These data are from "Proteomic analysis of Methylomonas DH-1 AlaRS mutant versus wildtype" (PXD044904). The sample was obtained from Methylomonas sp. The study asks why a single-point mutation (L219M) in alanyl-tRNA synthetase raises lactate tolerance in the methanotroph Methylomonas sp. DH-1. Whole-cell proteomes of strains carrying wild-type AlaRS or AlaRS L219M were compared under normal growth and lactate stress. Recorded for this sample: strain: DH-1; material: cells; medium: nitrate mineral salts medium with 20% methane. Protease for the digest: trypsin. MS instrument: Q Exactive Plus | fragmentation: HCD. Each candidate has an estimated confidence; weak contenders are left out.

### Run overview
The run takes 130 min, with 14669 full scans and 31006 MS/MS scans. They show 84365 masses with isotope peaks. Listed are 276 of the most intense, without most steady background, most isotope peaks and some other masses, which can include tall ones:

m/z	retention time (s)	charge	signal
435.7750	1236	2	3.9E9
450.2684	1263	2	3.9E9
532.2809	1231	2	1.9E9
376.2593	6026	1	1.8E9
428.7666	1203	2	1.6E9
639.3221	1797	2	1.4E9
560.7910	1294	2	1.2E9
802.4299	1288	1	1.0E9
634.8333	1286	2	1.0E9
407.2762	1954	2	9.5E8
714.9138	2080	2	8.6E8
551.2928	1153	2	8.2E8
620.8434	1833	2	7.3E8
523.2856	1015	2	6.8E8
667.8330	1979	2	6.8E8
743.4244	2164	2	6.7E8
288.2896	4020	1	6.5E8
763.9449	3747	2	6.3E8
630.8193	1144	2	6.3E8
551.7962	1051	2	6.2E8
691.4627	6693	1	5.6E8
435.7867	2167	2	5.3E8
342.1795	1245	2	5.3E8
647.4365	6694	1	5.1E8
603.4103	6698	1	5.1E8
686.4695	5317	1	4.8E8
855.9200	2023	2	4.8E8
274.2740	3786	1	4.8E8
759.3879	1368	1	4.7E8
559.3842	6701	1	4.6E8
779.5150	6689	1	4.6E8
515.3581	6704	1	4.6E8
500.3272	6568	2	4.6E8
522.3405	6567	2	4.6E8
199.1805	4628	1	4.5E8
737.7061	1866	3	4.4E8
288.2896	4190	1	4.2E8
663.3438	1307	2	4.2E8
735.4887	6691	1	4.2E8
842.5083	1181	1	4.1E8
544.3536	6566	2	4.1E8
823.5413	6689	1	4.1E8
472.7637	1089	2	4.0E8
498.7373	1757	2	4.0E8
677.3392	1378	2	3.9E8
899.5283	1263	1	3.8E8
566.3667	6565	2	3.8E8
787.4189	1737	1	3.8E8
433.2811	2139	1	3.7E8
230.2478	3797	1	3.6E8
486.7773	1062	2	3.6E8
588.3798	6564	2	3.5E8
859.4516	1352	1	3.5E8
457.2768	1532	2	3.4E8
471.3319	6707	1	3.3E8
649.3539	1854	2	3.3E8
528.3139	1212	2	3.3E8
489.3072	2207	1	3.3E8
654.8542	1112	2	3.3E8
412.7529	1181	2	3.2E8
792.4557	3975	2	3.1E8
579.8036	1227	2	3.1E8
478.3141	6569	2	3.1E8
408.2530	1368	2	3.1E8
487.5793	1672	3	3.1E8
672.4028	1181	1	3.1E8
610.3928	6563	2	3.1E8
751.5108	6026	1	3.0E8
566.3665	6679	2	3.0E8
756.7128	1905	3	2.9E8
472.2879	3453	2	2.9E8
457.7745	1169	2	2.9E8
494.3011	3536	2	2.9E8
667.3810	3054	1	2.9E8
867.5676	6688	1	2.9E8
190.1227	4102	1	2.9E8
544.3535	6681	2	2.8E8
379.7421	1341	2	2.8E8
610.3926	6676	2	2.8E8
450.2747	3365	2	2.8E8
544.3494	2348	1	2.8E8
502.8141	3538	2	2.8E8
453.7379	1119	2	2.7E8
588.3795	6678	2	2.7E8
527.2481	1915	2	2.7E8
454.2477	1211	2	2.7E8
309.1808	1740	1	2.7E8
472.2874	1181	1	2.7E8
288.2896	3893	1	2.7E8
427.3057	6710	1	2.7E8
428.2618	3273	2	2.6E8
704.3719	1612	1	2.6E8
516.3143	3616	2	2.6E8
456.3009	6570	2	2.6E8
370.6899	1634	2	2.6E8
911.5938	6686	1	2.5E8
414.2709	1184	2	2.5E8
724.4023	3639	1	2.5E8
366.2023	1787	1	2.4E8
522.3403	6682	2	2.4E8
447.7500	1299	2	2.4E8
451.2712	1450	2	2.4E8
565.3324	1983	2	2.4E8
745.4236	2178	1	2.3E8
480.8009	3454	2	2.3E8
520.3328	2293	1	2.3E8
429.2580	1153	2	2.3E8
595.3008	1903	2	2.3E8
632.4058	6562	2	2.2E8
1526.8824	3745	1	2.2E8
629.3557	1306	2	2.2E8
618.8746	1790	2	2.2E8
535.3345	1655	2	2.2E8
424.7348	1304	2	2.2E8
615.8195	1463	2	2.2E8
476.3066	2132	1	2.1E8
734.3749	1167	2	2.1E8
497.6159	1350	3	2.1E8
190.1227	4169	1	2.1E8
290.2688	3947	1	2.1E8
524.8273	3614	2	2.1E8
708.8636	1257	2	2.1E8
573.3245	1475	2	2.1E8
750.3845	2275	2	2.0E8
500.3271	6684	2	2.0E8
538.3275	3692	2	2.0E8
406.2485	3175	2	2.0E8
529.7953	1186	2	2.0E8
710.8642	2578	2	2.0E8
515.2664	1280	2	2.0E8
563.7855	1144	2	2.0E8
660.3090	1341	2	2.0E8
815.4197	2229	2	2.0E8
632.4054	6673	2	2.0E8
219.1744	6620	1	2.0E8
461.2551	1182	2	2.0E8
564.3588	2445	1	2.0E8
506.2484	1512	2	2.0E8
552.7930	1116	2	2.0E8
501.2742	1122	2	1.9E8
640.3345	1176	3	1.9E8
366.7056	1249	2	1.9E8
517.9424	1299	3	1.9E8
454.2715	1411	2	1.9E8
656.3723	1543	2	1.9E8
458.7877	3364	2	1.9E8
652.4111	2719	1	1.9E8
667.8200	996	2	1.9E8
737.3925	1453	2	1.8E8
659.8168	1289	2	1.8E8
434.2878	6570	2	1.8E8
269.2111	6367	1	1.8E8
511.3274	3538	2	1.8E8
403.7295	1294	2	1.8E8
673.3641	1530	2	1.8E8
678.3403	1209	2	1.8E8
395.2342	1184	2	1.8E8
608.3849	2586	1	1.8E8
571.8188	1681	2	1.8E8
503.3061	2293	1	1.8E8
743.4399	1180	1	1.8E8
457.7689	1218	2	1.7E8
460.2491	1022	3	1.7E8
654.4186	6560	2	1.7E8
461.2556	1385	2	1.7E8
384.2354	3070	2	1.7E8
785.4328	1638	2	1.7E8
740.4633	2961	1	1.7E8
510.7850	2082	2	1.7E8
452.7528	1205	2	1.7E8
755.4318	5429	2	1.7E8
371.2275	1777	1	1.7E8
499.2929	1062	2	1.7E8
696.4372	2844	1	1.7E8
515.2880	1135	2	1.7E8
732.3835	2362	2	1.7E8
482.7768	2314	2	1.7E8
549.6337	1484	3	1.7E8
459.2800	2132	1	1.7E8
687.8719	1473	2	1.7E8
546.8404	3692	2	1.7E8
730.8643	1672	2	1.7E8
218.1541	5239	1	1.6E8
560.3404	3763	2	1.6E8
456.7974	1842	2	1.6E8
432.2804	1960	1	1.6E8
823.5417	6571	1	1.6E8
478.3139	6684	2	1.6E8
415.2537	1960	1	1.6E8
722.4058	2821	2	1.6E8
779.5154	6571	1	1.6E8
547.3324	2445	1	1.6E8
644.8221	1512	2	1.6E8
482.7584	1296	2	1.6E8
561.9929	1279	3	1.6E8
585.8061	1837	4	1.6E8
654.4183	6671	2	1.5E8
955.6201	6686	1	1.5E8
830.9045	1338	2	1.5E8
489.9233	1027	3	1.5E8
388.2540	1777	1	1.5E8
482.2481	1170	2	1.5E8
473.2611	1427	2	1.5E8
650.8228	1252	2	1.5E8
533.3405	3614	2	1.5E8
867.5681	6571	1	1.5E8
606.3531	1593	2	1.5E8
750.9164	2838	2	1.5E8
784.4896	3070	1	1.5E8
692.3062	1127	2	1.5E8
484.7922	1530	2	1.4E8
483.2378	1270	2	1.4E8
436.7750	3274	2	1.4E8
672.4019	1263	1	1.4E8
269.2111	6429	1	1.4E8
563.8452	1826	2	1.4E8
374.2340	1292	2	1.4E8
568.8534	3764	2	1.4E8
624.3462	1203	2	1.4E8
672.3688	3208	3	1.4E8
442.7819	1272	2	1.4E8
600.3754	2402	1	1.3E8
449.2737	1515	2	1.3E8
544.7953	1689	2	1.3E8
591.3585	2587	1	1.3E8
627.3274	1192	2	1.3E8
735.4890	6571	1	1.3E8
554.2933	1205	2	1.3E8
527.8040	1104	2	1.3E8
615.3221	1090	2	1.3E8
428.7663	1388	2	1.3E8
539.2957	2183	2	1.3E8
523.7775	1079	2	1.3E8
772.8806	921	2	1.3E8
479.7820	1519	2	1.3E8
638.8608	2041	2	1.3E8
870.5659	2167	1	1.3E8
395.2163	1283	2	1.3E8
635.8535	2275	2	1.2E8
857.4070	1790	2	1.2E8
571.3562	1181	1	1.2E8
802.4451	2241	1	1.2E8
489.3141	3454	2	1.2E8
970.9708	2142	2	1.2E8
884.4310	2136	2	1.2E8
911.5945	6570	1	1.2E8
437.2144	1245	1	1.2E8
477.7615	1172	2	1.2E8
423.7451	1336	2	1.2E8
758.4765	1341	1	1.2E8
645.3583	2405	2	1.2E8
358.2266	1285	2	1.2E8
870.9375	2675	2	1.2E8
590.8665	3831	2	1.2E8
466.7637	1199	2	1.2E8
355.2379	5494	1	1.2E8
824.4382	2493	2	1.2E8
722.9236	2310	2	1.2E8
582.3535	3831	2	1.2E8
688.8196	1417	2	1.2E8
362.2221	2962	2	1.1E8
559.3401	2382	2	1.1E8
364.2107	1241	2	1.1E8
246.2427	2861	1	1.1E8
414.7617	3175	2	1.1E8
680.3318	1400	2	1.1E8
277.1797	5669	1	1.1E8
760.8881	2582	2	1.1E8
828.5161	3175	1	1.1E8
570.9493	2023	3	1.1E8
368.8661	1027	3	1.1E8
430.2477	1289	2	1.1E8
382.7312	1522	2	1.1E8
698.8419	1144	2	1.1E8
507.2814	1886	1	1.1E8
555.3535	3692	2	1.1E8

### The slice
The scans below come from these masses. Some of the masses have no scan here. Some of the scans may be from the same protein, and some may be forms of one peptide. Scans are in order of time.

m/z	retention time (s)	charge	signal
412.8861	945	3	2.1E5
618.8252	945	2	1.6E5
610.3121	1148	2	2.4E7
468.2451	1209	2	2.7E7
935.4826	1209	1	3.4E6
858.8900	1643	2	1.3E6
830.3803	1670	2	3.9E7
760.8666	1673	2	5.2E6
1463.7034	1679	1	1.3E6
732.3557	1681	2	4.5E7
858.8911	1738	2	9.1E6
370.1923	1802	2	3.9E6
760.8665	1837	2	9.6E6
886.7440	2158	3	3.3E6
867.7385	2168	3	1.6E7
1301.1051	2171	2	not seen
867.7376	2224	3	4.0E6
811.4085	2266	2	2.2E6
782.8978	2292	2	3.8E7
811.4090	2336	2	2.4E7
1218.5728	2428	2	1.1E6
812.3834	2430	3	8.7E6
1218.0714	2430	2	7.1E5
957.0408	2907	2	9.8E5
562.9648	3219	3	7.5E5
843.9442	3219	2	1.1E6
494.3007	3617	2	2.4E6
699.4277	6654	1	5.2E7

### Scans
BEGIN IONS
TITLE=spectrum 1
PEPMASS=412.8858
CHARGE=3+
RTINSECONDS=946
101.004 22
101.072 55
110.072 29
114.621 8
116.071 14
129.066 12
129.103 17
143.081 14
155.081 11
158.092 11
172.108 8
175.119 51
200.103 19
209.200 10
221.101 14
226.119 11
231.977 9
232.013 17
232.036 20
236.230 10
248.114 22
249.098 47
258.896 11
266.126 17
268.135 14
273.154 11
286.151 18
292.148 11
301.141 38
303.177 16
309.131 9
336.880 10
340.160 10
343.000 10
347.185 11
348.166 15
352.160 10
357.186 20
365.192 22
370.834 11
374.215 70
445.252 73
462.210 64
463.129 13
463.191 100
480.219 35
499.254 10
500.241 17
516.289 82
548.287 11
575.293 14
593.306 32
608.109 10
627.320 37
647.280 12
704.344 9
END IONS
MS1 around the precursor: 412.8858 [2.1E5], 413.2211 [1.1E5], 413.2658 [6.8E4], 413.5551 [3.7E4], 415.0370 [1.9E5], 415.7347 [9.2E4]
Explained peaks:
y1 +R: 175.119
y2 +Q: 303.177
y3 +A: 374.215
y4 +A: 445.252
y5 +A: 516.289
b2 +QH: 266.126
b3 +V: 365.192
b4 +D: 480.219
b5 +I: 593.306
y1-NH3: 158.092
y2-NH3: 286.151
y3-NH3: 357.186
y6-NH3: 627.320
b2-H2O: 248.114
b2-NH3: 249.098
b3-H2O: 347.185
b3-NH3: 348.166
b4-H2O: 462.210
b4-NH3: 463.191
b5-H2O: 575.293
b6-NH3: 704.344
a1: 101.072
AA internal: 143.081
QA-CO internal: 172.108
QA internal: 200.103
HVD internal: 352.160
immonium H: 110.072
ID: QHVDIQAAAQR
ID confidence: very strong

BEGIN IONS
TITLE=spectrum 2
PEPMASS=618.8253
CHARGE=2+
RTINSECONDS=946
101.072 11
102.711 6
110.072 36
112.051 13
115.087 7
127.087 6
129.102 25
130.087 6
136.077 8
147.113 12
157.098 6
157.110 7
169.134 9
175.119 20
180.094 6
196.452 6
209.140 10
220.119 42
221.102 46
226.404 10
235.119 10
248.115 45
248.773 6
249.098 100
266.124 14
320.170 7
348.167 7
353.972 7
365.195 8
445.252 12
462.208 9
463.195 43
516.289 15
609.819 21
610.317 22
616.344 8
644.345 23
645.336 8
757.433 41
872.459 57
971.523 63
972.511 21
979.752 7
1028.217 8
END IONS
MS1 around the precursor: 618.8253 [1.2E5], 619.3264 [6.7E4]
Same neutral mass as scan 1, at another charge and at about the same time. The peaks in common include that scan's b2, b3, y1, y4 and y5.
Explained peaks:
y1 +R: 175.119
y4 +AAQ: 445.252
y5 +A: 516.289
y6 +Q: 644.345
y7 +I: 757.433
y8 +D: 872.459
y9 +V: 971.523
b2 +QH: 266.124
b3 +V: 365.195
y1-H2O: 157.110
b2-H2O: 248.115
b2-NH3: 249.098
b3-NH3: 348.167
b4-H2O: 462.208
b4-NH3: 463.195
a1: 101.072
parent-H2O++: 609.819
parent-NH3++: 610.317
immonium H: 110.072
ID: QHVDIQAAAQR
ID confidence: very strong

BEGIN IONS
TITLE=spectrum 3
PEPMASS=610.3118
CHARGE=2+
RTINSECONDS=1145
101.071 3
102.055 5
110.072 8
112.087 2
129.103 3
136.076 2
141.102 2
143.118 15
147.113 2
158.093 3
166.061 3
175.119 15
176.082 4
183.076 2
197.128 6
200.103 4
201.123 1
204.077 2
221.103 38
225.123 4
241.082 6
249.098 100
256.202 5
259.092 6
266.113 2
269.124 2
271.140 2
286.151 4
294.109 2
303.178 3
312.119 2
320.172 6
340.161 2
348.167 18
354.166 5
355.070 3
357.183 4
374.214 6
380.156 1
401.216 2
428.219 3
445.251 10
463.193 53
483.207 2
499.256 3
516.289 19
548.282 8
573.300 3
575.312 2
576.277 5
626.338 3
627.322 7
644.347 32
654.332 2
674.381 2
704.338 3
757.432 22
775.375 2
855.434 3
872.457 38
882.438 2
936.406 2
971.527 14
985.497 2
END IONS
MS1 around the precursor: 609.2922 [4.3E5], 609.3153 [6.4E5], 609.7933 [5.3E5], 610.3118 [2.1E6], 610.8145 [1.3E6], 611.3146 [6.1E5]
Compared with scan 1, the neutral mass is about 17.03 Da lighter. The peaks in common include scan 1's y1, y2, y3, y4 and y5. Shifted by that mass: that scan's b2 to 249.098, b3 to 348.167, b4 to 463.193, b5 to 576.277.
Explained peaks:
y1 +R: 175.119
y2 +Q: 303.178
y3 +A: 374.214
y4 +A: 445.251
y5 +A: 516.289
y6 +Q: 644.347
y7 +I: 757.432
y8 +D: 872.457
y9 +V: 971.527
b2 +(pyro)-QH: 249.098
b3 +V: 348.167
b4 +D: 463.193
b5 +I: 576.277
b6 +Q: 704.338
b7 +A: 775.375
y1-NH3: 158.093
y2-NH3: 286.151
y6-NH3: 627.322
y8-NH3: 855.434
a2: 221.103
a3: 320.172
a5: 548.282
QA internal: 200.103
QAA internal: 271.140
immonium Q: 101.071
immonium H: 110.072
immonium R-NH3: 112.087
ID: (pyro)-QHVDIQAAAQR
ID confidence: very strong

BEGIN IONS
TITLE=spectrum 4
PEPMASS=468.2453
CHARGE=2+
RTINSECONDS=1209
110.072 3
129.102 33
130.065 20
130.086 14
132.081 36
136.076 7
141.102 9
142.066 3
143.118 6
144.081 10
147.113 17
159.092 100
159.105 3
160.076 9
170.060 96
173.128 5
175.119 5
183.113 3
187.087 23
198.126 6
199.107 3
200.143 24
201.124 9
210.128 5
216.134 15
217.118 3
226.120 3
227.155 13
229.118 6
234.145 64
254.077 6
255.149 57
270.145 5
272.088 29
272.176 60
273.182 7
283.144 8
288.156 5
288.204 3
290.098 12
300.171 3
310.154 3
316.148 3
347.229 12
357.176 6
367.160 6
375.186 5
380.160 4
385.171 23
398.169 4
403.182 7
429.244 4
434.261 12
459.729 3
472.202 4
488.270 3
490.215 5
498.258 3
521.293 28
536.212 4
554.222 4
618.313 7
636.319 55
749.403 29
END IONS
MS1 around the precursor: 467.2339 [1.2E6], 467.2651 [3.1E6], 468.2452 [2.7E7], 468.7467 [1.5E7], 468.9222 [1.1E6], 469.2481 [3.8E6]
Explained peaks:
y1 +K: 147.113
y2 +S: 234.145
y3 +I: 347.229
y4 +S: 434.261
y5 +S: 521.293
y6 +D: 636.319
y7 +I: 749.403
b2 +WI: 300.171
y1-H2O: 129.102
y1-NH3: 130.086
y2-H2O: 216.134
y2-NH3: 217.118
y6-H2O: 618.313
a2: 272.176
parent-NH3++: 459.729
SI-CO internal: 173.128
SI-H2O internal: 183.113
SI internal: 201.124
ID internal: 229.118
SSI-H2O internal: 270.145
DSS-H2O internal: 272.088
SSI internal: 288.156
DSS internal: 290.098
IDS internal: 316.148
SSIS internal: 375.186
IDSS internal: 403.182
immonium W: 159.092
ID: WIDSSISK
ID confidence: very strong

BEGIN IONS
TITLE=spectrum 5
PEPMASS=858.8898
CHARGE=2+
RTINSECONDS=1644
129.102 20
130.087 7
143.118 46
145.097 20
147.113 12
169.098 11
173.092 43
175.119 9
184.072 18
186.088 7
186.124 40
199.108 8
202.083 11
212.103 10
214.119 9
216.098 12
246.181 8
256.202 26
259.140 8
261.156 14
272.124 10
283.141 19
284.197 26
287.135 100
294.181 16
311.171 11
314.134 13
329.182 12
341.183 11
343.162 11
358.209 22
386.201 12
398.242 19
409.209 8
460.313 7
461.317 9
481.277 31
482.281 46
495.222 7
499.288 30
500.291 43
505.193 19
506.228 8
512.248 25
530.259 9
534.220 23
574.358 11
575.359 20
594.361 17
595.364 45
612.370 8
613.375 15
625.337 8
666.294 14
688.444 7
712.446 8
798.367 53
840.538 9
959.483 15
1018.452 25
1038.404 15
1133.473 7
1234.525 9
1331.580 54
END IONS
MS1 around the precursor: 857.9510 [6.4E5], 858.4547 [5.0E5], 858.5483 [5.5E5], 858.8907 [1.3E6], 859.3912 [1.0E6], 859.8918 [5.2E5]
Explained peaks:
y1 +K: 147.113
y2 +F: 294.181
y3 +D: 409.209
y6 +PYE: 798.367
y8 +D(cam)Y: 1133.473
y9 +T: 1234.525
y10 +P: 1331.580
y10++: 666.294
b2 +TA: 173.092
b3 +N: 287.135
b4 +V: 386.201
y1-H2O: 129.102
y1-NH3: 130.087
a2: 145.097
a3: 259.140
a4: 358.209
NVP internal: 311.171
PYED internal: 505.193
PTD(cam)Y internal: 534.220
ID: TANVPTD(cam)YPYEDFK
ID confidence: very weak
Lower-ranked matches: TANVPTDYPYE(cam)DFK [very weak]
The fragments leave the site open.

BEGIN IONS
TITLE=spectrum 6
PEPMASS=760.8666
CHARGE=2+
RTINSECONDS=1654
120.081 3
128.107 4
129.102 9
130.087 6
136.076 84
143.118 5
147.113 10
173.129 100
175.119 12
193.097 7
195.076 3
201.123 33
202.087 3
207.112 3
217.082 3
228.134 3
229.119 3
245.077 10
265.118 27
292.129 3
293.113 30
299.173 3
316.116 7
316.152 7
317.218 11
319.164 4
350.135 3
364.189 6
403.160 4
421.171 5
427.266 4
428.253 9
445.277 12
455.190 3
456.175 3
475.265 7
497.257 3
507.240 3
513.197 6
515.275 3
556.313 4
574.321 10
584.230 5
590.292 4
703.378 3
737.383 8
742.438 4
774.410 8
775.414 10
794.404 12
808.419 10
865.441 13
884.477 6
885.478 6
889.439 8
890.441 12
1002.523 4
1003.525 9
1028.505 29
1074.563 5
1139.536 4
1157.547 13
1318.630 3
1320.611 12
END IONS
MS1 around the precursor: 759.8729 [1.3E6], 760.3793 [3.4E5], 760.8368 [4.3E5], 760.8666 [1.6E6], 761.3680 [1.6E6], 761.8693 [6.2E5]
Explained peaks: none made
ID: no reliable match

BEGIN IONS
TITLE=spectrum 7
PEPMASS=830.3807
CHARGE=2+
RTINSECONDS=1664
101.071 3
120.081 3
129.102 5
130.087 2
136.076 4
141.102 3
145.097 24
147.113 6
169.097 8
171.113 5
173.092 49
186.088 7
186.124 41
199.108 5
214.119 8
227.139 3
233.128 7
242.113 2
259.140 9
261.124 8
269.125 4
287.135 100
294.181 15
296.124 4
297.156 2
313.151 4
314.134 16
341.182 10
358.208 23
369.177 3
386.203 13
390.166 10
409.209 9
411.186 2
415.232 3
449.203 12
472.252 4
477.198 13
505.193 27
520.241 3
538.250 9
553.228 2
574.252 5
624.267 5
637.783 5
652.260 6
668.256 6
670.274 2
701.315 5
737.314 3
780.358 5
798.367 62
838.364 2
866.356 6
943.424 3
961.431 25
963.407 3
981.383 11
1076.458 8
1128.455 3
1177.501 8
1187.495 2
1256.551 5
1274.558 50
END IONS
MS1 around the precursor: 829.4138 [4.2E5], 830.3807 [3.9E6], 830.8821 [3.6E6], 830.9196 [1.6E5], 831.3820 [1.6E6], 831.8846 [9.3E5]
Explained peaks:
y1 +K: 147.113
y2 +F: 294.181
y3 +D: 409.209
y4 +E: 538.250
y5 +Y: 701.315
y6 +P: 798.367
y7 +Y: 961.431
y8 +D: 1076.458
y9 +T: 1177.501
y10 +P: 1274.558
y10++: 637.783
b2 +TA: 173.092
b3 +N: 287.135
b4 +V: 386.203
y1-H2O: 129.102
y1-NH3: 130.087
y4-H2O: 520.241
y6-H2O: 780.358
y7-H2O: 943.424
y10-H2O: 1256.551
b3-H2O: 269.125
b4-NH3: 369.177
a2: 145.097
a3: 259.140
a4: 358.208
PT-CO internal: 171.113
AN internal: 186.088
NV-CO internal: 186.124
PT internal: 199.108
NV internal: 214.119
YP-CO internal: 233.128
YP internal: 261.124
PTD-H2O internal: 296.124
PTD internal: 314.134
PYE internal: 390.166
PTDY internal: 477.198
PYED internal: 505.193
YPYE internal: 553.228
PTDYP internal: 574.252
PYEDF internal: 652.260
PTDYPY internal: 737.314
immonium F: 120.081
immonium Y: 136.076
ID: TANVPTDYPYEDFK
ID confidence: very strong

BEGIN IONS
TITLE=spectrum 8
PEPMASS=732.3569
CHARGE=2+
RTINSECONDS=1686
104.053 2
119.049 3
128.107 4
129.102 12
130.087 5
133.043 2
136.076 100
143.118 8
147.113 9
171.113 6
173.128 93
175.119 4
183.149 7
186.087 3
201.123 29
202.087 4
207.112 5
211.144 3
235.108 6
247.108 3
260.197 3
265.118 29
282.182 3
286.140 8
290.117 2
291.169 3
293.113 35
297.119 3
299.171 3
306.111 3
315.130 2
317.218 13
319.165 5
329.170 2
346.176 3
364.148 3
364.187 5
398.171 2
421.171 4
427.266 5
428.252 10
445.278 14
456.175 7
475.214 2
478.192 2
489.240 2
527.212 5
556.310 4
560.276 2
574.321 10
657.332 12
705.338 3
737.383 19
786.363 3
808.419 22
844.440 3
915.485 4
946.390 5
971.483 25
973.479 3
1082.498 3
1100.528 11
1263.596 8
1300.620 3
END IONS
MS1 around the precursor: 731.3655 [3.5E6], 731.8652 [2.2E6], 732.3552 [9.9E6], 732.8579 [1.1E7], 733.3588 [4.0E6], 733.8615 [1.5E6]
Explained peaks:
y1 +K: 147.113
y2 +L: 260.197
y3 +G: 317.218
y4 +Q: 445.278
y5 +E: 574.321
y6 +Y: 737.383
y7 +A: 808.419
y8 +Y: 971.483
y9 +E: 1100.528
y10 +Y: 1263.596
b2 +SI: 201.123
b3 +Y: 364.187
y1-H2O: 129.102
y1-NH3: 130.087
y4-H2O: 427.266
y4-NH3: 428.252
y5-H2O: 556.310
b3-H2O: 346.176
b4-H2O: 475.214
a2: 173.128
GL-CO internal: 143.118
GL internal: 171.113
QG internal: 186.087
YA-CO internal: 207.112
YA internal: 235.108
YE-CO internal: 265.118
YE internal: 293.113
EQG-H2O internal: 297.119
QGL internal: 299.171
EQG internal: 315.130
EYA internal: 364.148
YAY internal: 398.171
YEQ internal: 421.171
YEY internal: 456.175
YEQG internal: 478.192
YEYA internal: 527.212
immonium Y: 136.076
ID: SIYEYAYEQGLK
ID confidence: very strong

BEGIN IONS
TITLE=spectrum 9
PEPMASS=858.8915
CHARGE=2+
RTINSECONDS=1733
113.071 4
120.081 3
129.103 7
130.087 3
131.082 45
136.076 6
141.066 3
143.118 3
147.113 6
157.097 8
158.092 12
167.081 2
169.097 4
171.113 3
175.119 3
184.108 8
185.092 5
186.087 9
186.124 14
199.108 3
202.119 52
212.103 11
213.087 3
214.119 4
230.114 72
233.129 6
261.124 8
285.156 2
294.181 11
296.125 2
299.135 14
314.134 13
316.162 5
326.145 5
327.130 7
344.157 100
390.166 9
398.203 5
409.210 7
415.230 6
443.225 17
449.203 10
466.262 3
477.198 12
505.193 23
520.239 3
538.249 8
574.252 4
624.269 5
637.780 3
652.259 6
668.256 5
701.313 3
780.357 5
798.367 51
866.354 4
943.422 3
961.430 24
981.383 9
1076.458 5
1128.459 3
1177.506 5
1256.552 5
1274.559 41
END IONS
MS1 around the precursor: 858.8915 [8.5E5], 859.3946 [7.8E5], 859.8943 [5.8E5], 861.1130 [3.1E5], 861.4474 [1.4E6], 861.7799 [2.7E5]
Relative to scan 7, the neutral mass is about 57.02 Da heavier. Recurring here: scan 7's y4, y5, y6, y7, y8, y9, y10 and y10++. Moved by the same mass: scan 7's b2 to 230.114, b3 to 344.157, b4 to 443.225.
Explained peaks:
y1 +K: 147.113
y2 +F: 294.181
y3 +D: 409.210
y4 +E: 538.249
y5 +Y: 701.313
y6 +P: 798.367
y7 +Y: 961.430
y8 +D: 1076.458
y9 +T: 1177.506
y10 +P: 1274.559
y10++: 637.780
b2 +(cam)-TA: 230.114
b3 +N: 344.157
b4 +V: 443.225
y1-H2O: 129.103
y1-NH3: 130.087
y4-H2O: 520.239
y6-H2O: 780.357
y7-H2O: 943.422
y10-H2O: 1256.552
b2-H2O: 212.103
b3-H2O: 326.145
b3-NH3: 327.130
a1: 131.082
a2: 202.119
a3: 316.162
a4: 415.230
AN-CO internal: 158.092
PT-CO internal: 171.113
AN internal: 186.087
NV-CO internal: 186.124
PT internal: 199.108
NV internal: 214.119
YP-CO internal: 233.129
YP internal: 261.124
ANV internal: 285.156
PTD-H2O internal: 296.125
PTD internal: 314.134
PYE internal: 390.166
PTDY internal: 477.198
PYED internal: 505.193
PTDYP internal: 574.252
PYEDF internal: 652.259
immonium F: 120.081
immonium Y: 136.076
ID: (cam)-TANVPTDYPYEDFK
ID confidence: moderate

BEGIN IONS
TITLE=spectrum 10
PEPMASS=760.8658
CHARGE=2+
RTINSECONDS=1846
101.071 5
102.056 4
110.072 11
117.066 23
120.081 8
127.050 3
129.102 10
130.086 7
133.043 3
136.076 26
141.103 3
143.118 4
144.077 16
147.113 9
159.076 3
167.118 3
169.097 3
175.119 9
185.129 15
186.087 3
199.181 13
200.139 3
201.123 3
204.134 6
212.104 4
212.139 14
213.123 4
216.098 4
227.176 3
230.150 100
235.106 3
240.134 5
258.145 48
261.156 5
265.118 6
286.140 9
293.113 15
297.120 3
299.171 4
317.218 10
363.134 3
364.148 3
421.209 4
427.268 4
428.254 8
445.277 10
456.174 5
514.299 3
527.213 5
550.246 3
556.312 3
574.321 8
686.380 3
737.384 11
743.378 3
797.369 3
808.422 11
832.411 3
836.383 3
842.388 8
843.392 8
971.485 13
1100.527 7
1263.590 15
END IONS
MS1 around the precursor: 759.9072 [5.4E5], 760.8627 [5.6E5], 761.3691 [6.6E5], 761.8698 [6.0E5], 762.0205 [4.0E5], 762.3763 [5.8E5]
Relative to scan 8, this peptide measures about 57.02 Da heavier. Recurring here: scan 8's y3, y4, y5, y6, y7, y8, y9 and y10. Shifted by that mass: scan 8's b2 to 258.145, b3 to 421.209.
Explained peaks:
y1 +K: 147.113
y3 +GL: 317.218
y4 +Q: 445.277
y5 +E: 574.321
y6 +Y: 737.384
y7 +A: 808.422
y8 +Y: 971.485
y9 +E: 1100.527
y10 +Y: 1263.590
b2 +(cam)-SI: 258.145
b3 +Y: 421.209
b4 +E: 550.246
y1-H2O: 129.102
y1-NH3: 130.086
y4-H2O: 427.268
y4-NH3: 428.254
y5-H2O: 556.312
b2-H2O: 240.134
a1: 117.066
a2: 230.150
QG internal: 186.087
YA internal: 235.106
YE-CO internal: 265.118
YE internal: 293.113
QGL internal: 299.171
EYA internal: 364.148
YEY internal: 456.174
YEYA internal: 527.213
immonium Q: 101.071
immonium E: 102.056
immonium Y: 136.076
ID: (cam)-SIYEYAYEQGLK
ID confidence: moderate

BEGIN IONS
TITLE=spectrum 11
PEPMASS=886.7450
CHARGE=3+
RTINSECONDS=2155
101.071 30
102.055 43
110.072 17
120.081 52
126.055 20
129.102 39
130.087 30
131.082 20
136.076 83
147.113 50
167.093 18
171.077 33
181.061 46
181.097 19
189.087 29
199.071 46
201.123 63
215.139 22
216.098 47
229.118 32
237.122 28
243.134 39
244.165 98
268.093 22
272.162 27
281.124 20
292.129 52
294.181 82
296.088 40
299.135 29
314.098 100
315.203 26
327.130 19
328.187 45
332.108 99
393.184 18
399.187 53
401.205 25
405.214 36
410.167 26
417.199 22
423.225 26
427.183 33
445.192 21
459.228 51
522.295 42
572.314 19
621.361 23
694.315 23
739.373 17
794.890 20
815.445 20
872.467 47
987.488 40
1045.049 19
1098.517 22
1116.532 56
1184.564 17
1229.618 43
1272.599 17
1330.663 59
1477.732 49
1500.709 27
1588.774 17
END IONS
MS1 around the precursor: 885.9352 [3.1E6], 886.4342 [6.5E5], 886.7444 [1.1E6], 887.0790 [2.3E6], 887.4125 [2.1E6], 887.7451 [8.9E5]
Explained peaks:
y1 +K: 147.113
y2 +F: 294.181
y3 +E: 423.225
y4 +V: 522.295
y5 +V: 621.361
y6 +H(cam): 815.445
y7 +G: 872.467
y8 +D: 987.488
y9 +E: 1116.532
y10 +L: 1229.618
y11 +T: 1330.663
y12 +F: 1477.732
y12++: 739.373
b3 +ESD: 332.108
b4 +L: 445.192
y1-H2O: 129.102
y1-NH3: 130.087
y3-H2O: 405.214
y9-H2O: 1098.517
y13-NH3: 1588.774
y13-NH3++: 794.890
b2-H2O: 199.071
b3-H2O: 314.098
b4-H2O: 427.183
a1: 102.055
a2: 189.087
a4: 417.199
DL-CO internal: 201.123
TL internal: 215.139
NT internal: 216.098
DL internal: 229.118
LE internal: 243.134
YQ internal: 292.129
VVE internal: 328.187
immonium Q: 101.071
immonium H: 110.072
immonium F: 120.081
immonium Y: 136.076
ID: ESDLENTTYQFTLEDGH(cam)VVEFK
ID confidence: strong

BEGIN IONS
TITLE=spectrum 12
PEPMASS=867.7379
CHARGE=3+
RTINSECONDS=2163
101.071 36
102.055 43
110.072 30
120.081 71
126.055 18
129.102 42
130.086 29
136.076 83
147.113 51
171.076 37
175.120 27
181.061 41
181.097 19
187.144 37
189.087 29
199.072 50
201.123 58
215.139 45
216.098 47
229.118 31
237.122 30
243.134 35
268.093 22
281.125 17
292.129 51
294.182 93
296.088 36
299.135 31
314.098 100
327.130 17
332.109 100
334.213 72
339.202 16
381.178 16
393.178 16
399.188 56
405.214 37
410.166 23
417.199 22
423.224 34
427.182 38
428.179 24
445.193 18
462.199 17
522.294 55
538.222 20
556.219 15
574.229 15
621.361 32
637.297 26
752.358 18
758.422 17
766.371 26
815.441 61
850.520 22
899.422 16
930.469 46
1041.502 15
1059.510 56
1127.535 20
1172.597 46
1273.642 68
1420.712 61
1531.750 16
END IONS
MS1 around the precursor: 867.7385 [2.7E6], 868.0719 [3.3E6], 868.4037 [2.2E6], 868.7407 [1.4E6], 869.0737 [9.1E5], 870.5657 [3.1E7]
Compared with scan 11, this peptide measures about 57.02 Da lighter. Shared peaks include that scan's b3, b4, y1, y2, y3, y4 and y5. Moved by the same mass: scan 11's y6 to 758.422, y7 to 815.441, y8 to 930.469, y9 to 1059.510, y10 to 1172.597.
Explained peaks:
y1 +K: 147.113
y2 +F: 294.182
y3 +E: 423.224
y4 +V: 522.294
y5 +V: 621.361
y6 +H: 758.422
y7 +G: 815.441
y8 +D: 930.469
y9 +E: 1059.510
y10 +L: 1172.597
y11 +T: 1273.642
y12 +F: 1420.712
b3 +ESD: 332.109
b4 +L: 445.193
y1-H2O: 129.102
y1-NH3: 130.086
y3-H2O: 405.214
y9-H2O: 1041.502
y13-NH3: 1531.750
y13-NH3++: 766.371
b2-H2O: 199.072
b3-H2O: 314.098
b4-H2O: 427.182
a1: 102.055
a2: 189.087
a4: 417.199
TL-CO internal: 187.144
DL-CO internal: 201.123
TL internal: 215.139
NT internal: 216.098
DL internal: 229.118
LE internal: 243.134
YQ internal: 292.129
TYQ internal: 393.178
immonium Q: 101.071
immonium H: 110.072
immonium F: 120.081
immonium Y: 136.076
ID: ESDLENTTYQFTLEDGHVVEFK
ID confidence: very strong

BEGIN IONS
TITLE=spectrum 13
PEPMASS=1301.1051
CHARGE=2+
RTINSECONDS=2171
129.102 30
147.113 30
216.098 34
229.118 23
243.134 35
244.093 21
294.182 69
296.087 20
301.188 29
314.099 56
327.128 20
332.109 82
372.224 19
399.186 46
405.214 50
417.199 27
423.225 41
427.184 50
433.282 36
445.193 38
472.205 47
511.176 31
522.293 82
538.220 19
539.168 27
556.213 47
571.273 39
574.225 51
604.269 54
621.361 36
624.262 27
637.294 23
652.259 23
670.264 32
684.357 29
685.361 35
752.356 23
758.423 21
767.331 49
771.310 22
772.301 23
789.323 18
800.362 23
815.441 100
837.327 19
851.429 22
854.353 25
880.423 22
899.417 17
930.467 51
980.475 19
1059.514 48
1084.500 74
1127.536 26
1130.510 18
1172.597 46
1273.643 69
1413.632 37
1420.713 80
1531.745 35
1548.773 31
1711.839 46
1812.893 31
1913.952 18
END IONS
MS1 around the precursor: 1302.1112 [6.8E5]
The same neutral mass as scan 12, at another charge and at about the same time. The peaks in common include scan 12's y5, y6, y7, y8, y9, y10, y11 and y12.
Explained peaks:
y1 +K: 147.113
y2 +F: 294.182
y3 +E: 423.225
y4 +V: 522.293
y5 +V: 621.361
y6 +H: 758.423
y7 +G: 815.441
y8 +D: 930.467
y9 +E: 1059.514
y10 +L: 1172.597
y11 +T: 1273.643
y12 +F: 1420.713
y13 +Q: 1548.773
y14 +Y: 1711.839
y15 +T: 1812.893
b3 +ESD: 332.109
b4 +L: 445.193
b7 +ENT: 789.323
y1-H2O: 129.102
y3-H2O: 405.214
y13-NH3: 1531.745
b3-H2O: 314.099
b4-H2O: 427.184
b6-H2O: 670.264
b7-H2O: 771.310
b7-NH3: 772.301
a4: 417.199
NT internal: 216.098
DL internal: 229.118
LE internal: 243.134
EN internal: 244.093
DLEN internal: 472.205
ID: ESDLENTTYQFTLEDGHVVEFK
ID confidence: very strong

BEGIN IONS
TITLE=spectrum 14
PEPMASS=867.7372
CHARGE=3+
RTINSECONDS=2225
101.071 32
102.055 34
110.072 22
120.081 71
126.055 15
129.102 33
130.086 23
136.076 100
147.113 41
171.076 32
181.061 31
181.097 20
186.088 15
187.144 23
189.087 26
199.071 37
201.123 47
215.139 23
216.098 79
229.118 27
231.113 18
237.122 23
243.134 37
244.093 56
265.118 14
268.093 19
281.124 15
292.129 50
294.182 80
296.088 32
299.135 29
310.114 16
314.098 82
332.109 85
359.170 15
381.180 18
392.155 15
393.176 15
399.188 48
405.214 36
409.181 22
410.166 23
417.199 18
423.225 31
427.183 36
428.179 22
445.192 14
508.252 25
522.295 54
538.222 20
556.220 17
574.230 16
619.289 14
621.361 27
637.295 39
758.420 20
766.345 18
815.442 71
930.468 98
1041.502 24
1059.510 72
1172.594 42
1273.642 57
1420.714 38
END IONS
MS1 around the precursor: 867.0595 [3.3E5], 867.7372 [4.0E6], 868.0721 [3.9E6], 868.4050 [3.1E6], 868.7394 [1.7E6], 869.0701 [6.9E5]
Same precursor as scan 12. Recurring here: that scan's y5, y6, y7, y8, y9, y10, y11 and y12.
Explained peaks:
y1 +K: 147.113
y2 +F: 294.182
y3 +E: 423.225
y4 +V: 522.295
y5 +V: 621.361
y6 +H: 758.420
y7 +G: 815.442
y8 +D: 930.468
y9 +E: 1059.510
y10 +L: 1172.594
y11 +T: 1273.642
y12 +F: 1420.714
b3 +ESD: 332.109
b4 +L: 445.192
b5 +E: 574.230
y1-H2O: 129.102
y1-NH3: 130.086
y3-H2O: 405.214
y9-H2O: 1041.502
b2-H2O: 199.071
b3-H2O: 314.098
b4-H2O: 427.183
b5-H2O: 556.220
a1: 102.055
a2: 189.087
a4: 417.199
TL-CO internal: 187.144
DL-CO internal: 201.123
TL internal: 215.139
NT internal: 216.098
DL internal: 229.118
TY-CO internal: 237.122
LE internal: 243.134
EN internal: 244.093
TY internal: 265.118
YQ internal: 292.129
DGH internal: 310.114
TYQ internal: 393.176
DGHV internal: 409.181
immonium Q: 101.071
immonium H: 110.072
immonium F: 120.081
immonium Y: 136.076
ID: ESDLENTTYQFTLEDGHVVEFK
ID confidence: very strong

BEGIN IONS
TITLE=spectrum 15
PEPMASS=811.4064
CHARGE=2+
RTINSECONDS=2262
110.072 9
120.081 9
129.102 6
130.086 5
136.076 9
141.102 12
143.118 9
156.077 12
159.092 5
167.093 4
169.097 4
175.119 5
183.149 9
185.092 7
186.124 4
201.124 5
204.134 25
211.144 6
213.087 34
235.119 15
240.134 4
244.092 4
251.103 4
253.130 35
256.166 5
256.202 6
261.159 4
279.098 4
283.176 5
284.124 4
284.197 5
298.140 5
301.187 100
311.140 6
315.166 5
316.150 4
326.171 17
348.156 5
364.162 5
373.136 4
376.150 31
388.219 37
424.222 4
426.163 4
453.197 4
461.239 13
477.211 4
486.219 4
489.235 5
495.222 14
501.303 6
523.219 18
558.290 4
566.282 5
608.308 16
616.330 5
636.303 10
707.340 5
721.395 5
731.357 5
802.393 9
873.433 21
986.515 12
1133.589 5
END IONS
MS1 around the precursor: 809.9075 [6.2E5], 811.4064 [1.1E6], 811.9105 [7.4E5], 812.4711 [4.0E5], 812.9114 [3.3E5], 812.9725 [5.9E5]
Explained peaks: none made
ID: no reliable match

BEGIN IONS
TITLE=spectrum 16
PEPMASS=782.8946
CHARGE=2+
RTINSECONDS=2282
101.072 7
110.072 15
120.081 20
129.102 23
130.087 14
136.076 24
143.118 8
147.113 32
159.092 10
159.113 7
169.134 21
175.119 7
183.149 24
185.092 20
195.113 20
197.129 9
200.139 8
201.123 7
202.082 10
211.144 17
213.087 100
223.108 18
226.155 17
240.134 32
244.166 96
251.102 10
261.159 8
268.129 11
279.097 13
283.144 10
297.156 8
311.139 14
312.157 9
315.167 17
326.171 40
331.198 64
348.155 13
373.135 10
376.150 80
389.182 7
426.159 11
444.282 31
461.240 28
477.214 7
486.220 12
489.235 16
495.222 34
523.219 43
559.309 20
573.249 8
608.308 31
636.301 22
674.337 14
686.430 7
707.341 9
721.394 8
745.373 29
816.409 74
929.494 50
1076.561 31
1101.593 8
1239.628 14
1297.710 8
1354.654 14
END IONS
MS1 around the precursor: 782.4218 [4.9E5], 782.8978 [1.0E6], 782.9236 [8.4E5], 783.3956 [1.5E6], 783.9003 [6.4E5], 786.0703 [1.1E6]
Explained peaks:
y1 +K: 147.113
y2 +P: 244.166
y3 +S: 331.198
y4 +I: 444.282
y5 +D: 559.309
y6 +D: 674.337
y7 +A: 745.373
y8 +A: 816.409
y9 +I: 929.494
y10 +F: 1076.561
y11 +Y: 1239.628
y12 +D: 1354.654
b2 +LP: 211.144
b3 +D: 326.171
b4 +Y: 489.235
b5 +F: 636.301
y1-H2O: 129.102
y1-NH3: 130.087
y2-H2O: 226.155
a2: 183.149
a4: 461.240
a5: 608.308
SP internal: 185.092
IS internal: 201.123
PD internal: 213.087
DY-CO internal: 251.102
FI internal: 261.159
DY internal: 279.097
YF-CO internal: 283.144
YF internal: 311.139
AADD internal: 373.135
PDY internal: 376.150
PDYF internal: 523.219
PDYFIA internal: 707.341
immonium F: 120.081
immonium Y: 136.076
ID: LPDYFIAADDISPK
ID confidence: very strong

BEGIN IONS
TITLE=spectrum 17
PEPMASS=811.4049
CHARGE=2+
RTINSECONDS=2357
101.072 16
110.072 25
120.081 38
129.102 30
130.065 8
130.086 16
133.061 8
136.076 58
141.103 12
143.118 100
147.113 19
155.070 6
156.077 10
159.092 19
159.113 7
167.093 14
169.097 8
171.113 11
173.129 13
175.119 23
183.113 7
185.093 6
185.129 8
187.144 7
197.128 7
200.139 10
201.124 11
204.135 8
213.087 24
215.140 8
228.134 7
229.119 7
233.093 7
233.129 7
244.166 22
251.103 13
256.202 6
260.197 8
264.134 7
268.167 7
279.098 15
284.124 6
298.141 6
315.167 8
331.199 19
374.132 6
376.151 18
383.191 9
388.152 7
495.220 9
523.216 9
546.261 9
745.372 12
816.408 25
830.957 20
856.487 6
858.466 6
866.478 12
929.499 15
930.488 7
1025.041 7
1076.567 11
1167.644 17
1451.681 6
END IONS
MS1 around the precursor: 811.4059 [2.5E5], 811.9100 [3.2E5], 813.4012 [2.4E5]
Relative to scan 16, this peptide measures about 57.02 Da heavier. Recurring here: scan 16's y1, y2, y3, y7, y8, y9 and y10. Shifted by that mass: that scan's b2 to 268.167, b3 to 383.191, b4 to 546.261.
Explained peaks:
y1 +K: 147.113
y2 +P: 244.166
y3 +S: 331.199
y7: 745.372
y8 +A: 816.408
y9 +I: 929.499
y10 +F: 1076.567
b1 +(cam)-L: 171.113
b2 +P: 268.167
b3 +D: 383.191
b4 +Y: 546.261
y1-H2O: 129.102
y1-NH3: 130.086
b8-H2O: 930.488
a1: 143.118
IS-CO internal: 173.129
IS-H2O internal: 183.113
SP internal: 185.093
IA internal: 185.129
IS internal: 201.124
PD internal: 213.087
DI internal: 229.119
DY-CO internal: 251.103
DY internal: 279.098
PDY internal: 376.151
PDYF internal: 523.216
immonium F: 120.081
immonium Y: 136.076
ID: (cam)-LPDYFIAADDISPK
ID confidence: strong

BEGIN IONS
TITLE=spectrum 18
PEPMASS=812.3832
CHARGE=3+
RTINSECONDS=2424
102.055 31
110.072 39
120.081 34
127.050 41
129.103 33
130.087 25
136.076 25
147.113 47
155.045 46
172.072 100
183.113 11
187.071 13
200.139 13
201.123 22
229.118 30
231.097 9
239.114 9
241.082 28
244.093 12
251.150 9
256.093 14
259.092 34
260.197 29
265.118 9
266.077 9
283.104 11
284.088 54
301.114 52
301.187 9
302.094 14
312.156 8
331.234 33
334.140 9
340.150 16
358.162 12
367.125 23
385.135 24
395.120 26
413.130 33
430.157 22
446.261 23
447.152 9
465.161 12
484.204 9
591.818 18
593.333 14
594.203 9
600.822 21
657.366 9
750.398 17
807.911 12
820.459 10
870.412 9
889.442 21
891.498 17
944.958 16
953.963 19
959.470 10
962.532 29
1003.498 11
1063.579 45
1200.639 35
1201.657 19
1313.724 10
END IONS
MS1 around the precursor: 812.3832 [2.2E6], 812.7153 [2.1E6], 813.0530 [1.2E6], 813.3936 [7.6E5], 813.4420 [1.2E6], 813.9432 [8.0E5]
Explained peaks:
y1 +K: 147.113
y2 +L: 260.197
y3 +A: 331.234
y4 +D: 446.261
y5 +F: 593.333
y7 +NL: 820.459
y8 +A: 891.498
y9 +A: 962.532
y10 +T: 1063.579
y11 +H: 1200.639
y11++: 600.822
y12 +I: 1313.724
y12++: 657.366
y14++ +GE: 750.398
y15++ +D: 807.911
y16++ +Y: 889.442
y17++ +E: 953.963
y18++ +V: 1003.498
b2 +GN: 172.072
b3 +E: 301.114
b4 +E: 430.157
y1-H2O: 129.103
y1-NH3: 130.087
y11-H2O++: 591.818
y17-H2O++: 944.958
b2-NH3: 155.045
b3-H2O: 283.104
b3-NH3: 284.088
b4-NH3: 413.130
GE internal: 187.071
EV-CO internal: 201.123
EV internal: 229.118
EE-CO internal: 231.097
HT internal: 239.114
EE-H2O internal: 241.082
NE internal: 244.093
IH internal: 251.150
EE internal: 259.092
FDA internal: 334.140
EEV-H2O internal: 340.150
EEV internal: 358.162
EYDG internal: 465.161
immonium E: 102.055
immonium H: 110.072
immonium F: 120.081
immonium Y: 136.076
ID: GNEEVEYDGEIHTAANLFDALK
ID confidence: very strong

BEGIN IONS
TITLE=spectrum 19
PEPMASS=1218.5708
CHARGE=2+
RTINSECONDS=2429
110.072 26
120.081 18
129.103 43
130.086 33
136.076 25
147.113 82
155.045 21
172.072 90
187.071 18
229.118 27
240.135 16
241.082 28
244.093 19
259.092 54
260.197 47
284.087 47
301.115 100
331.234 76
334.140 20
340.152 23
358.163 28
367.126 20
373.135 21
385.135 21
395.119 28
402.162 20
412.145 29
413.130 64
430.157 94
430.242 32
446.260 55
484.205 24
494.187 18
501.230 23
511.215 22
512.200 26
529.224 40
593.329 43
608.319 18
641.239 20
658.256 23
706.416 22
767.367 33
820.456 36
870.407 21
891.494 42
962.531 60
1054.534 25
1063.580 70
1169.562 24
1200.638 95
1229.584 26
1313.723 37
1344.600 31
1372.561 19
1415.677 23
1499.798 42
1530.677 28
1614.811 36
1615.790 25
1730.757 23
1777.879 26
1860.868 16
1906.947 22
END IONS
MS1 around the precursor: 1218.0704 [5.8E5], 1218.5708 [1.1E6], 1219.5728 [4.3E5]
Explained peaks:
y1 +K: 147.113
y2 +L: 260.197
y3 +A: 331.234
y4 +D: 446.260
y5 +F: 593.329
y6 +L: 706.416
y7 +N: 820.456
y8 +A: 891.494
y9 +A: 962.531
y10 +T: 1063.580
y11 +H: 1200.638
y12 +I: 1313.723
y14 +GE: 1499.798
y15 +D: 1614.811
y16 +Y: 1777.879
b2 +GN: 172.072
b3 +E: 301.115
b4 +E: 430.157
b5 +V: 529.224
b12: 1372.561
y1-H2O: 129.103
y1-NH3: 130.086
b2-NH3: 155.045
b3-NH3: 284.087
b4-H2O: 412.145
b4-NH3: 413.130
b5-H2O: 511.215
b5-NH3: 512.200
b6-NH3: 641.239
a4: 402.162
a5: 501.230
GE internal: 187.071
EV internal: 229.118
EE-H2O internal: 241.082
NE internal: 244.093
EE internal: 259.092
FDA internal: 334.140
EEV-H2O internal: 340.152
EEV internal: 358.163
NEE internal: 373.135
immonium H: 110.072
immonium F: 120.081
immonium Y: 136.076
ID: GNEEVEYDGEIHTAANLFDALK at M+1
ID confidence: very strong

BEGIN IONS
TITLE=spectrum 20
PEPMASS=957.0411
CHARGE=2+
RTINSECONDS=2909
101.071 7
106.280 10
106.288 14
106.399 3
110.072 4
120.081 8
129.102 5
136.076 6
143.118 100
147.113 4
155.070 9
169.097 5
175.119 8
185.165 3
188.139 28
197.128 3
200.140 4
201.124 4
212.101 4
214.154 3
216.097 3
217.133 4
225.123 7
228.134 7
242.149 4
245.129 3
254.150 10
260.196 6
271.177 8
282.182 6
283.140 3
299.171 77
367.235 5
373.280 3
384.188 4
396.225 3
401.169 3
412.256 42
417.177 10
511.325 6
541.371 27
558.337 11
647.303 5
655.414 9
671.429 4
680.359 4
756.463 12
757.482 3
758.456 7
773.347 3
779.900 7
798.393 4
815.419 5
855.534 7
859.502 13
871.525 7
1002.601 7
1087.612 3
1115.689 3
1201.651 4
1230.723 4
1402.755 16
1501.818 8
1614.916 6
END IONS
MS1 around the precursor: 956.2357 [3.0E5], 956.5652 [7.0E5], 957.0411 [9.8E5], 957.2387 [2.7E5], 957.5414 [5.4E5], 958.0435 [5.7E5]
Explained peaks:
y1 +K: 147.113
y2 +L: 260.196
y3 +I: 373.280
y5 +PA: 541.371
y6 +N: 655.414
y7 +T: 756.463
y8 +V: 855.534
y9 +F: 1002.601
y10 +L: 1115.689
y10++: 558.337
y11 +D: 1230.723
y13 +GD: 1402.755
y14 +V: 1501.818
y15 +L: 1614.916
b2 +(cam)-IQ: 299.171
b3 +L: 412.256
b4 +V: 511.325
b7 +GDD: 798.393
y1-H2O: 129.102
a1: 143.118
a2: 271.177
PA internal: 169.097
VT internal: 201.124
NP internal: 212.101
QL-CO internal: 214.154
TN internal: 216.097
QL internal: 242.149
PAI internal: 282.182
NPA internal: 283.140
TNPA internal: 384.188
NPAI internal: 396.225
GDDL internal: 401.169
immonium Q: 101.071
immonium F: 120.081
ID: (cam)-IQLVGDDLFVTNPAILK
ID confidence: moderate

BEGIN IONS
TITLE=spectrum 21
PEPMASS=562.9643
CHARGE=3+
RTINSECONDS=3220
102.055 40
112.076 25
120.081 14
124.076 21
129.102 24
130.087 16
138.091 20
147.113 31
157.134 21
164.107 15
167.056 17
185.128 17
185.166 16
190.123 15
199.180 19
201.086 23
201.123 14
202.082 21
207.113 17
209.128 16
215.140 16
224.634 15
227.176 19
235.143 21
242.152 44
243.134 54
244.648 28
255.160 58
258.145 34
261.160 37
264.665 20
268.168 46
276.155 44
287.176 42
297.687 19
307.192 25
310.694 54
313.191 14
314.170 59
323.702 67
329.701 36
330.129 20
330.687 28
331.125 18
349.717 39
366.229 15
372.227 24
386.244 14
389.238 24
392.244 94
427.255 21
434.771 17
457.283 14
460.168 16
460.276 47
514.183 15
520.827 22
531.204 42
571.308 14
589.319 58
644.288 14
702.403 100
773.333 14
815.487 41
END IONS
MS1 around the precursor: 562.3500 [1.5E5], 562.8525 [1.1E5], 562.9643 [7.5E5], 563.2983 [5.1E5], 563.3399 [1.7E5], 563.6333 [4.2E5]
Explained peaks:
y1 +K: 147.113
y2 +E: 276.155
y3 +I: 389.238
y4 +A: 460.276
y5 +E: 589.319
y6 +L: 702.403
y7 +I: 815.487
b2 +SN: 202.082
b3 +E: 331.125
b4 +E: 460.168
b5 +A: 531.204
b6 +I: 644.288
b7 +E: 773.333
y1-H2O: 129.102
y1-NH3: 130.087
y2-H2O: 258.145
y5-H2O: 571.308
b5-NH3: 514.183
EAI internal: 314.170
EEA internal: 330.129
ILEA internal: 427.255
immonium E: 102.055
ID: SNEEAIEVILEAIEK
ID confidence: very strong

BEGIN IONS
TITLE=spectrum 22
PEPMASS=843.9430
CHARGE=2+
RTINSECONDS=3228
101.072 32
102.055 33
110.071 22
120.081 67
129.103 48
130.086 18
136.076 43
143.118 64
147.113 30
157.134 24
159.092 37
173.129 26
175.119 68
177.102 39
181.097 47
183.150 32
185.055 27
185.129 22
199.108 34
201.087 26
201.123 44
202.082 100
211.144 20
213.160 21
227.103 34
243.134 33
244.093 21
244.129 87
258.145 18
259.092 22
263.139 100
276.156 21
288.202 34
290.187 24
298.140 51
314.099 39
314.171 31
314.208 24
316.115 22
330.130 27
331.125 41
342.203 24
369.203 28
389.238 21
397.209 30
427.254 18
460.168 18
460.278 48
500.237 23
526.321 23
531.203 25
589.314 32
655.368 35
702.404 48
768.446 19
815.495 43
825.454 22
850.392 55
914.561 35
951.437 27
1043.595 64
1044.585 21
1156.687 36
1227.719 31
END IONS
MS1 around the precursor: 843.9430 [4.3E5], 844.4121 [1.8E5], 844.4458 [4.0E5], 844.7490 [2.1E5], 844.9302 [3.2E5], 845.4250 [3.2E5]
The same neutral mass as scan 21, in a different charge state and at about the same time. The peaks in common include scan 21's b5, y1, y2, y3, y4, y5, y6 and y7.
Explained peaks:
y1 +K: 147.113
y2 +E: 276.156
y3 +I: 389.238
y4 +A: 460.278
y5 +E: 589.314
y6 +L: 702.404
y7 +I: 815.495
y8 +V: 914.561
y9 +E: 1043.595
y10 +I: 1156.687
y11 +A: 1227.719
b2 +SN: 202.082
b3 +E: 331.125
b4 +E: 460.168
b5 +A: 531.203
y1-H2O: 129.103
y1-NH3: 130.086
y2-H2O: 258.145
b2-NH3: 185.055
b3-NH3: 314.099
EAI internal: 314.171
EEA internal: 330.130
IEV internal: 342.203
ILEA internal: 427.254
immonium E: 102.055
ID: SNEEAIEVILEAIEK
ID confidence: very strong

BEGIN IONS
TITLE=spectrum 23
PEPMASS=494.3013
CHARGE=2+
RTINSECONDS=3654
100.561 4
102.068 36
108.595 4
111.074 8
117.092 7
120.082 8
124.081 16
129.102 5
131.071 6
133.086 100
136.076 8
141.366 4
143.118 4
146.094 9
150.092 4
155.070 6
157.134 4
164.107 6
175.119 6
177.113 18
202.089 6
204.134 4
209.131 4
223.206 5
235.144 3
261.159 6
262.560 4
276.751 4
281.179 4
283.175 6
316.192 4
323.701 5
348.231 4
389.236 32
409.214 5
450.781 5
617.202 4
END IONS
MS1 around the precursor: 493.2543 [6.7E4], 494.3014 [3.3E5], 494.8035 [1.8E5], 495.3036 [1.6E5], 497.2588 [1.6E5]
Explained peaks: none made
ID: unknown

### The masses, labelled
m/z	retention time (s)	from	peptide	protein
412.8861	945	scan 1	QHVDIQAAAQR	Vitamin B12-dependent ribonucleotide reductase (A0A291IHY7)
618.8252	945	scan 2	QHVDIQAAAQR	Vitamin B12-dependent ribonucleotide reductase (A0A291IHY7)
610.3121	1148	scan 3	(pyro)-QHVDIQAAAQR	Vitamin B12-dependent ribonucleotide reductase (A0A291IHY7)
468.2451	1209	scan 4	WIDSSISK	Vitamin B12-dependent ribonucleotide reductase (A0A291IHY7)
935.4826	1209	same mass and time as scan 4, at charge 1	WIDSSISK	Vitamin B12-dependent ribonucleotide reductase (A0A291IHY7)
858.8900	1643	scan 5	TANVPTD(cam)YPYEDFK (only a guess)	Vitamin B12-dependent ribonucleotide reductase (A0A291IHY7), if the peptide is right
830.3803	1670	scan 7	TANVPTDYPYEDFK	Vitamin B12-dependent ribonucleotide reductase (A0A291IHY7)
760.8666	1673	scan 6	unlabelled	-
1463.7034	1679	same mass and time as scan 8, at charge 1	SIYEYAYEQGLK	Vitamin B12-dependent ribonucleotide reductase (A0A291IHY7)
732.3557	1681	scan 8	SIYEYAYEQGLK	Vitamin B12-dependent ribonucleotide reductase (A0A291IHY7)
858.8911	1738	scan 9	(cam)-TANVPTDYPYEDFK (uncertain)	Vitamin B12-dependent ribonucleotide reductase (A0A291IHY7), if the peptide is right
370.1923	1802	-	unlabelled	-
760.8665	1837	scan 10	(cam)-SIYEYAYEQGLK (uncertain)	Vitamin B12-dependent ribonucleotide reductase (A0A291IHY7), if the peptide is right
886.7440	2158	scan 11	ESDLENTTYQFTLEDGH(cam)VVEFK	Vitamin B12-dependent ribonucleotide reductase (A0A291IHY7)
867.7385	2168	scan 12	ESDLENTTYQFTLEDGHVVEFK	Vitamin B12-dependent ribonucleotide reductase (A0A291IHY7)
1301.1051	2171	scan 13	ESDLENTTYQFTLEDGHVVEFK	Vitamin B12-dependent ribonucleotide reductase (A0A291IHY7)
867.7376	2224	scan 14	ESDLENTTYQFTLEDGHVVEFK	Vitamin B12-dependent ribonucleotide reductase (A0A291IHY7)
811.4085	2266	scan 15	unlabelled	-
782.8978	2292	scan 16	LPDYFIAADDISPK	Vitamin B12-dependent ribonucleotide reductase (A0A291IHY7)
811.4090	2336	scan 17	(cam)-LPDYFIAADDISPK	Vitamin B12-dependent ribonucleotide reductase (A0A291IHY7)
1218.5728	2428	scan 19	GNEEVEYDGEIHTAANLFDALK at M+1	Vitamin B12-dependent ribonucleotide reductase (A0A291IHY7)
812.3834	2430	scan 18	GNEEVEYDGEIHTAANLFDALK	Vitamin B12-dependent ribonucleotide reductase (A0A291IHY7)
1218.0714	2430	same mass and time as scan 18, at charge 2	GNEEVEYDGEIHTAANLFDALK	Vitamin B12-dependent ribonucleotide reductase (A0A291IHY7)
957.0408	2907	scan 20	(cam)-IQLVGDDLFVTNPAILK (uncertain)	eno, if the peptide is right
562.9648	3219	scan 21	SNEEAIEVILEAIEK	eno
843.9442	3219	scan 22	SNEEAIEVILEAIEK	eno
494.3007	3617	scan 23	unlabelled	-
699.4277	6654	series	likely an ethoxylated polymer, one of a series with steps of C2H4O	-

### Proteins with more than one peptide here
- Scans 1, 2, 3, 4, 7, 8, 11, 12, 13, 14, 16, 17, 18 and 19: 7 peptides of Vitamin B12-dependent ribonucleotide reductase (A1356_12790, A0A291IHY7, Methylomonas koyamae). These scans cover residues 589-647 and 666-709 of its 716 residues. Scans 5, 9 and 10 may belong here too.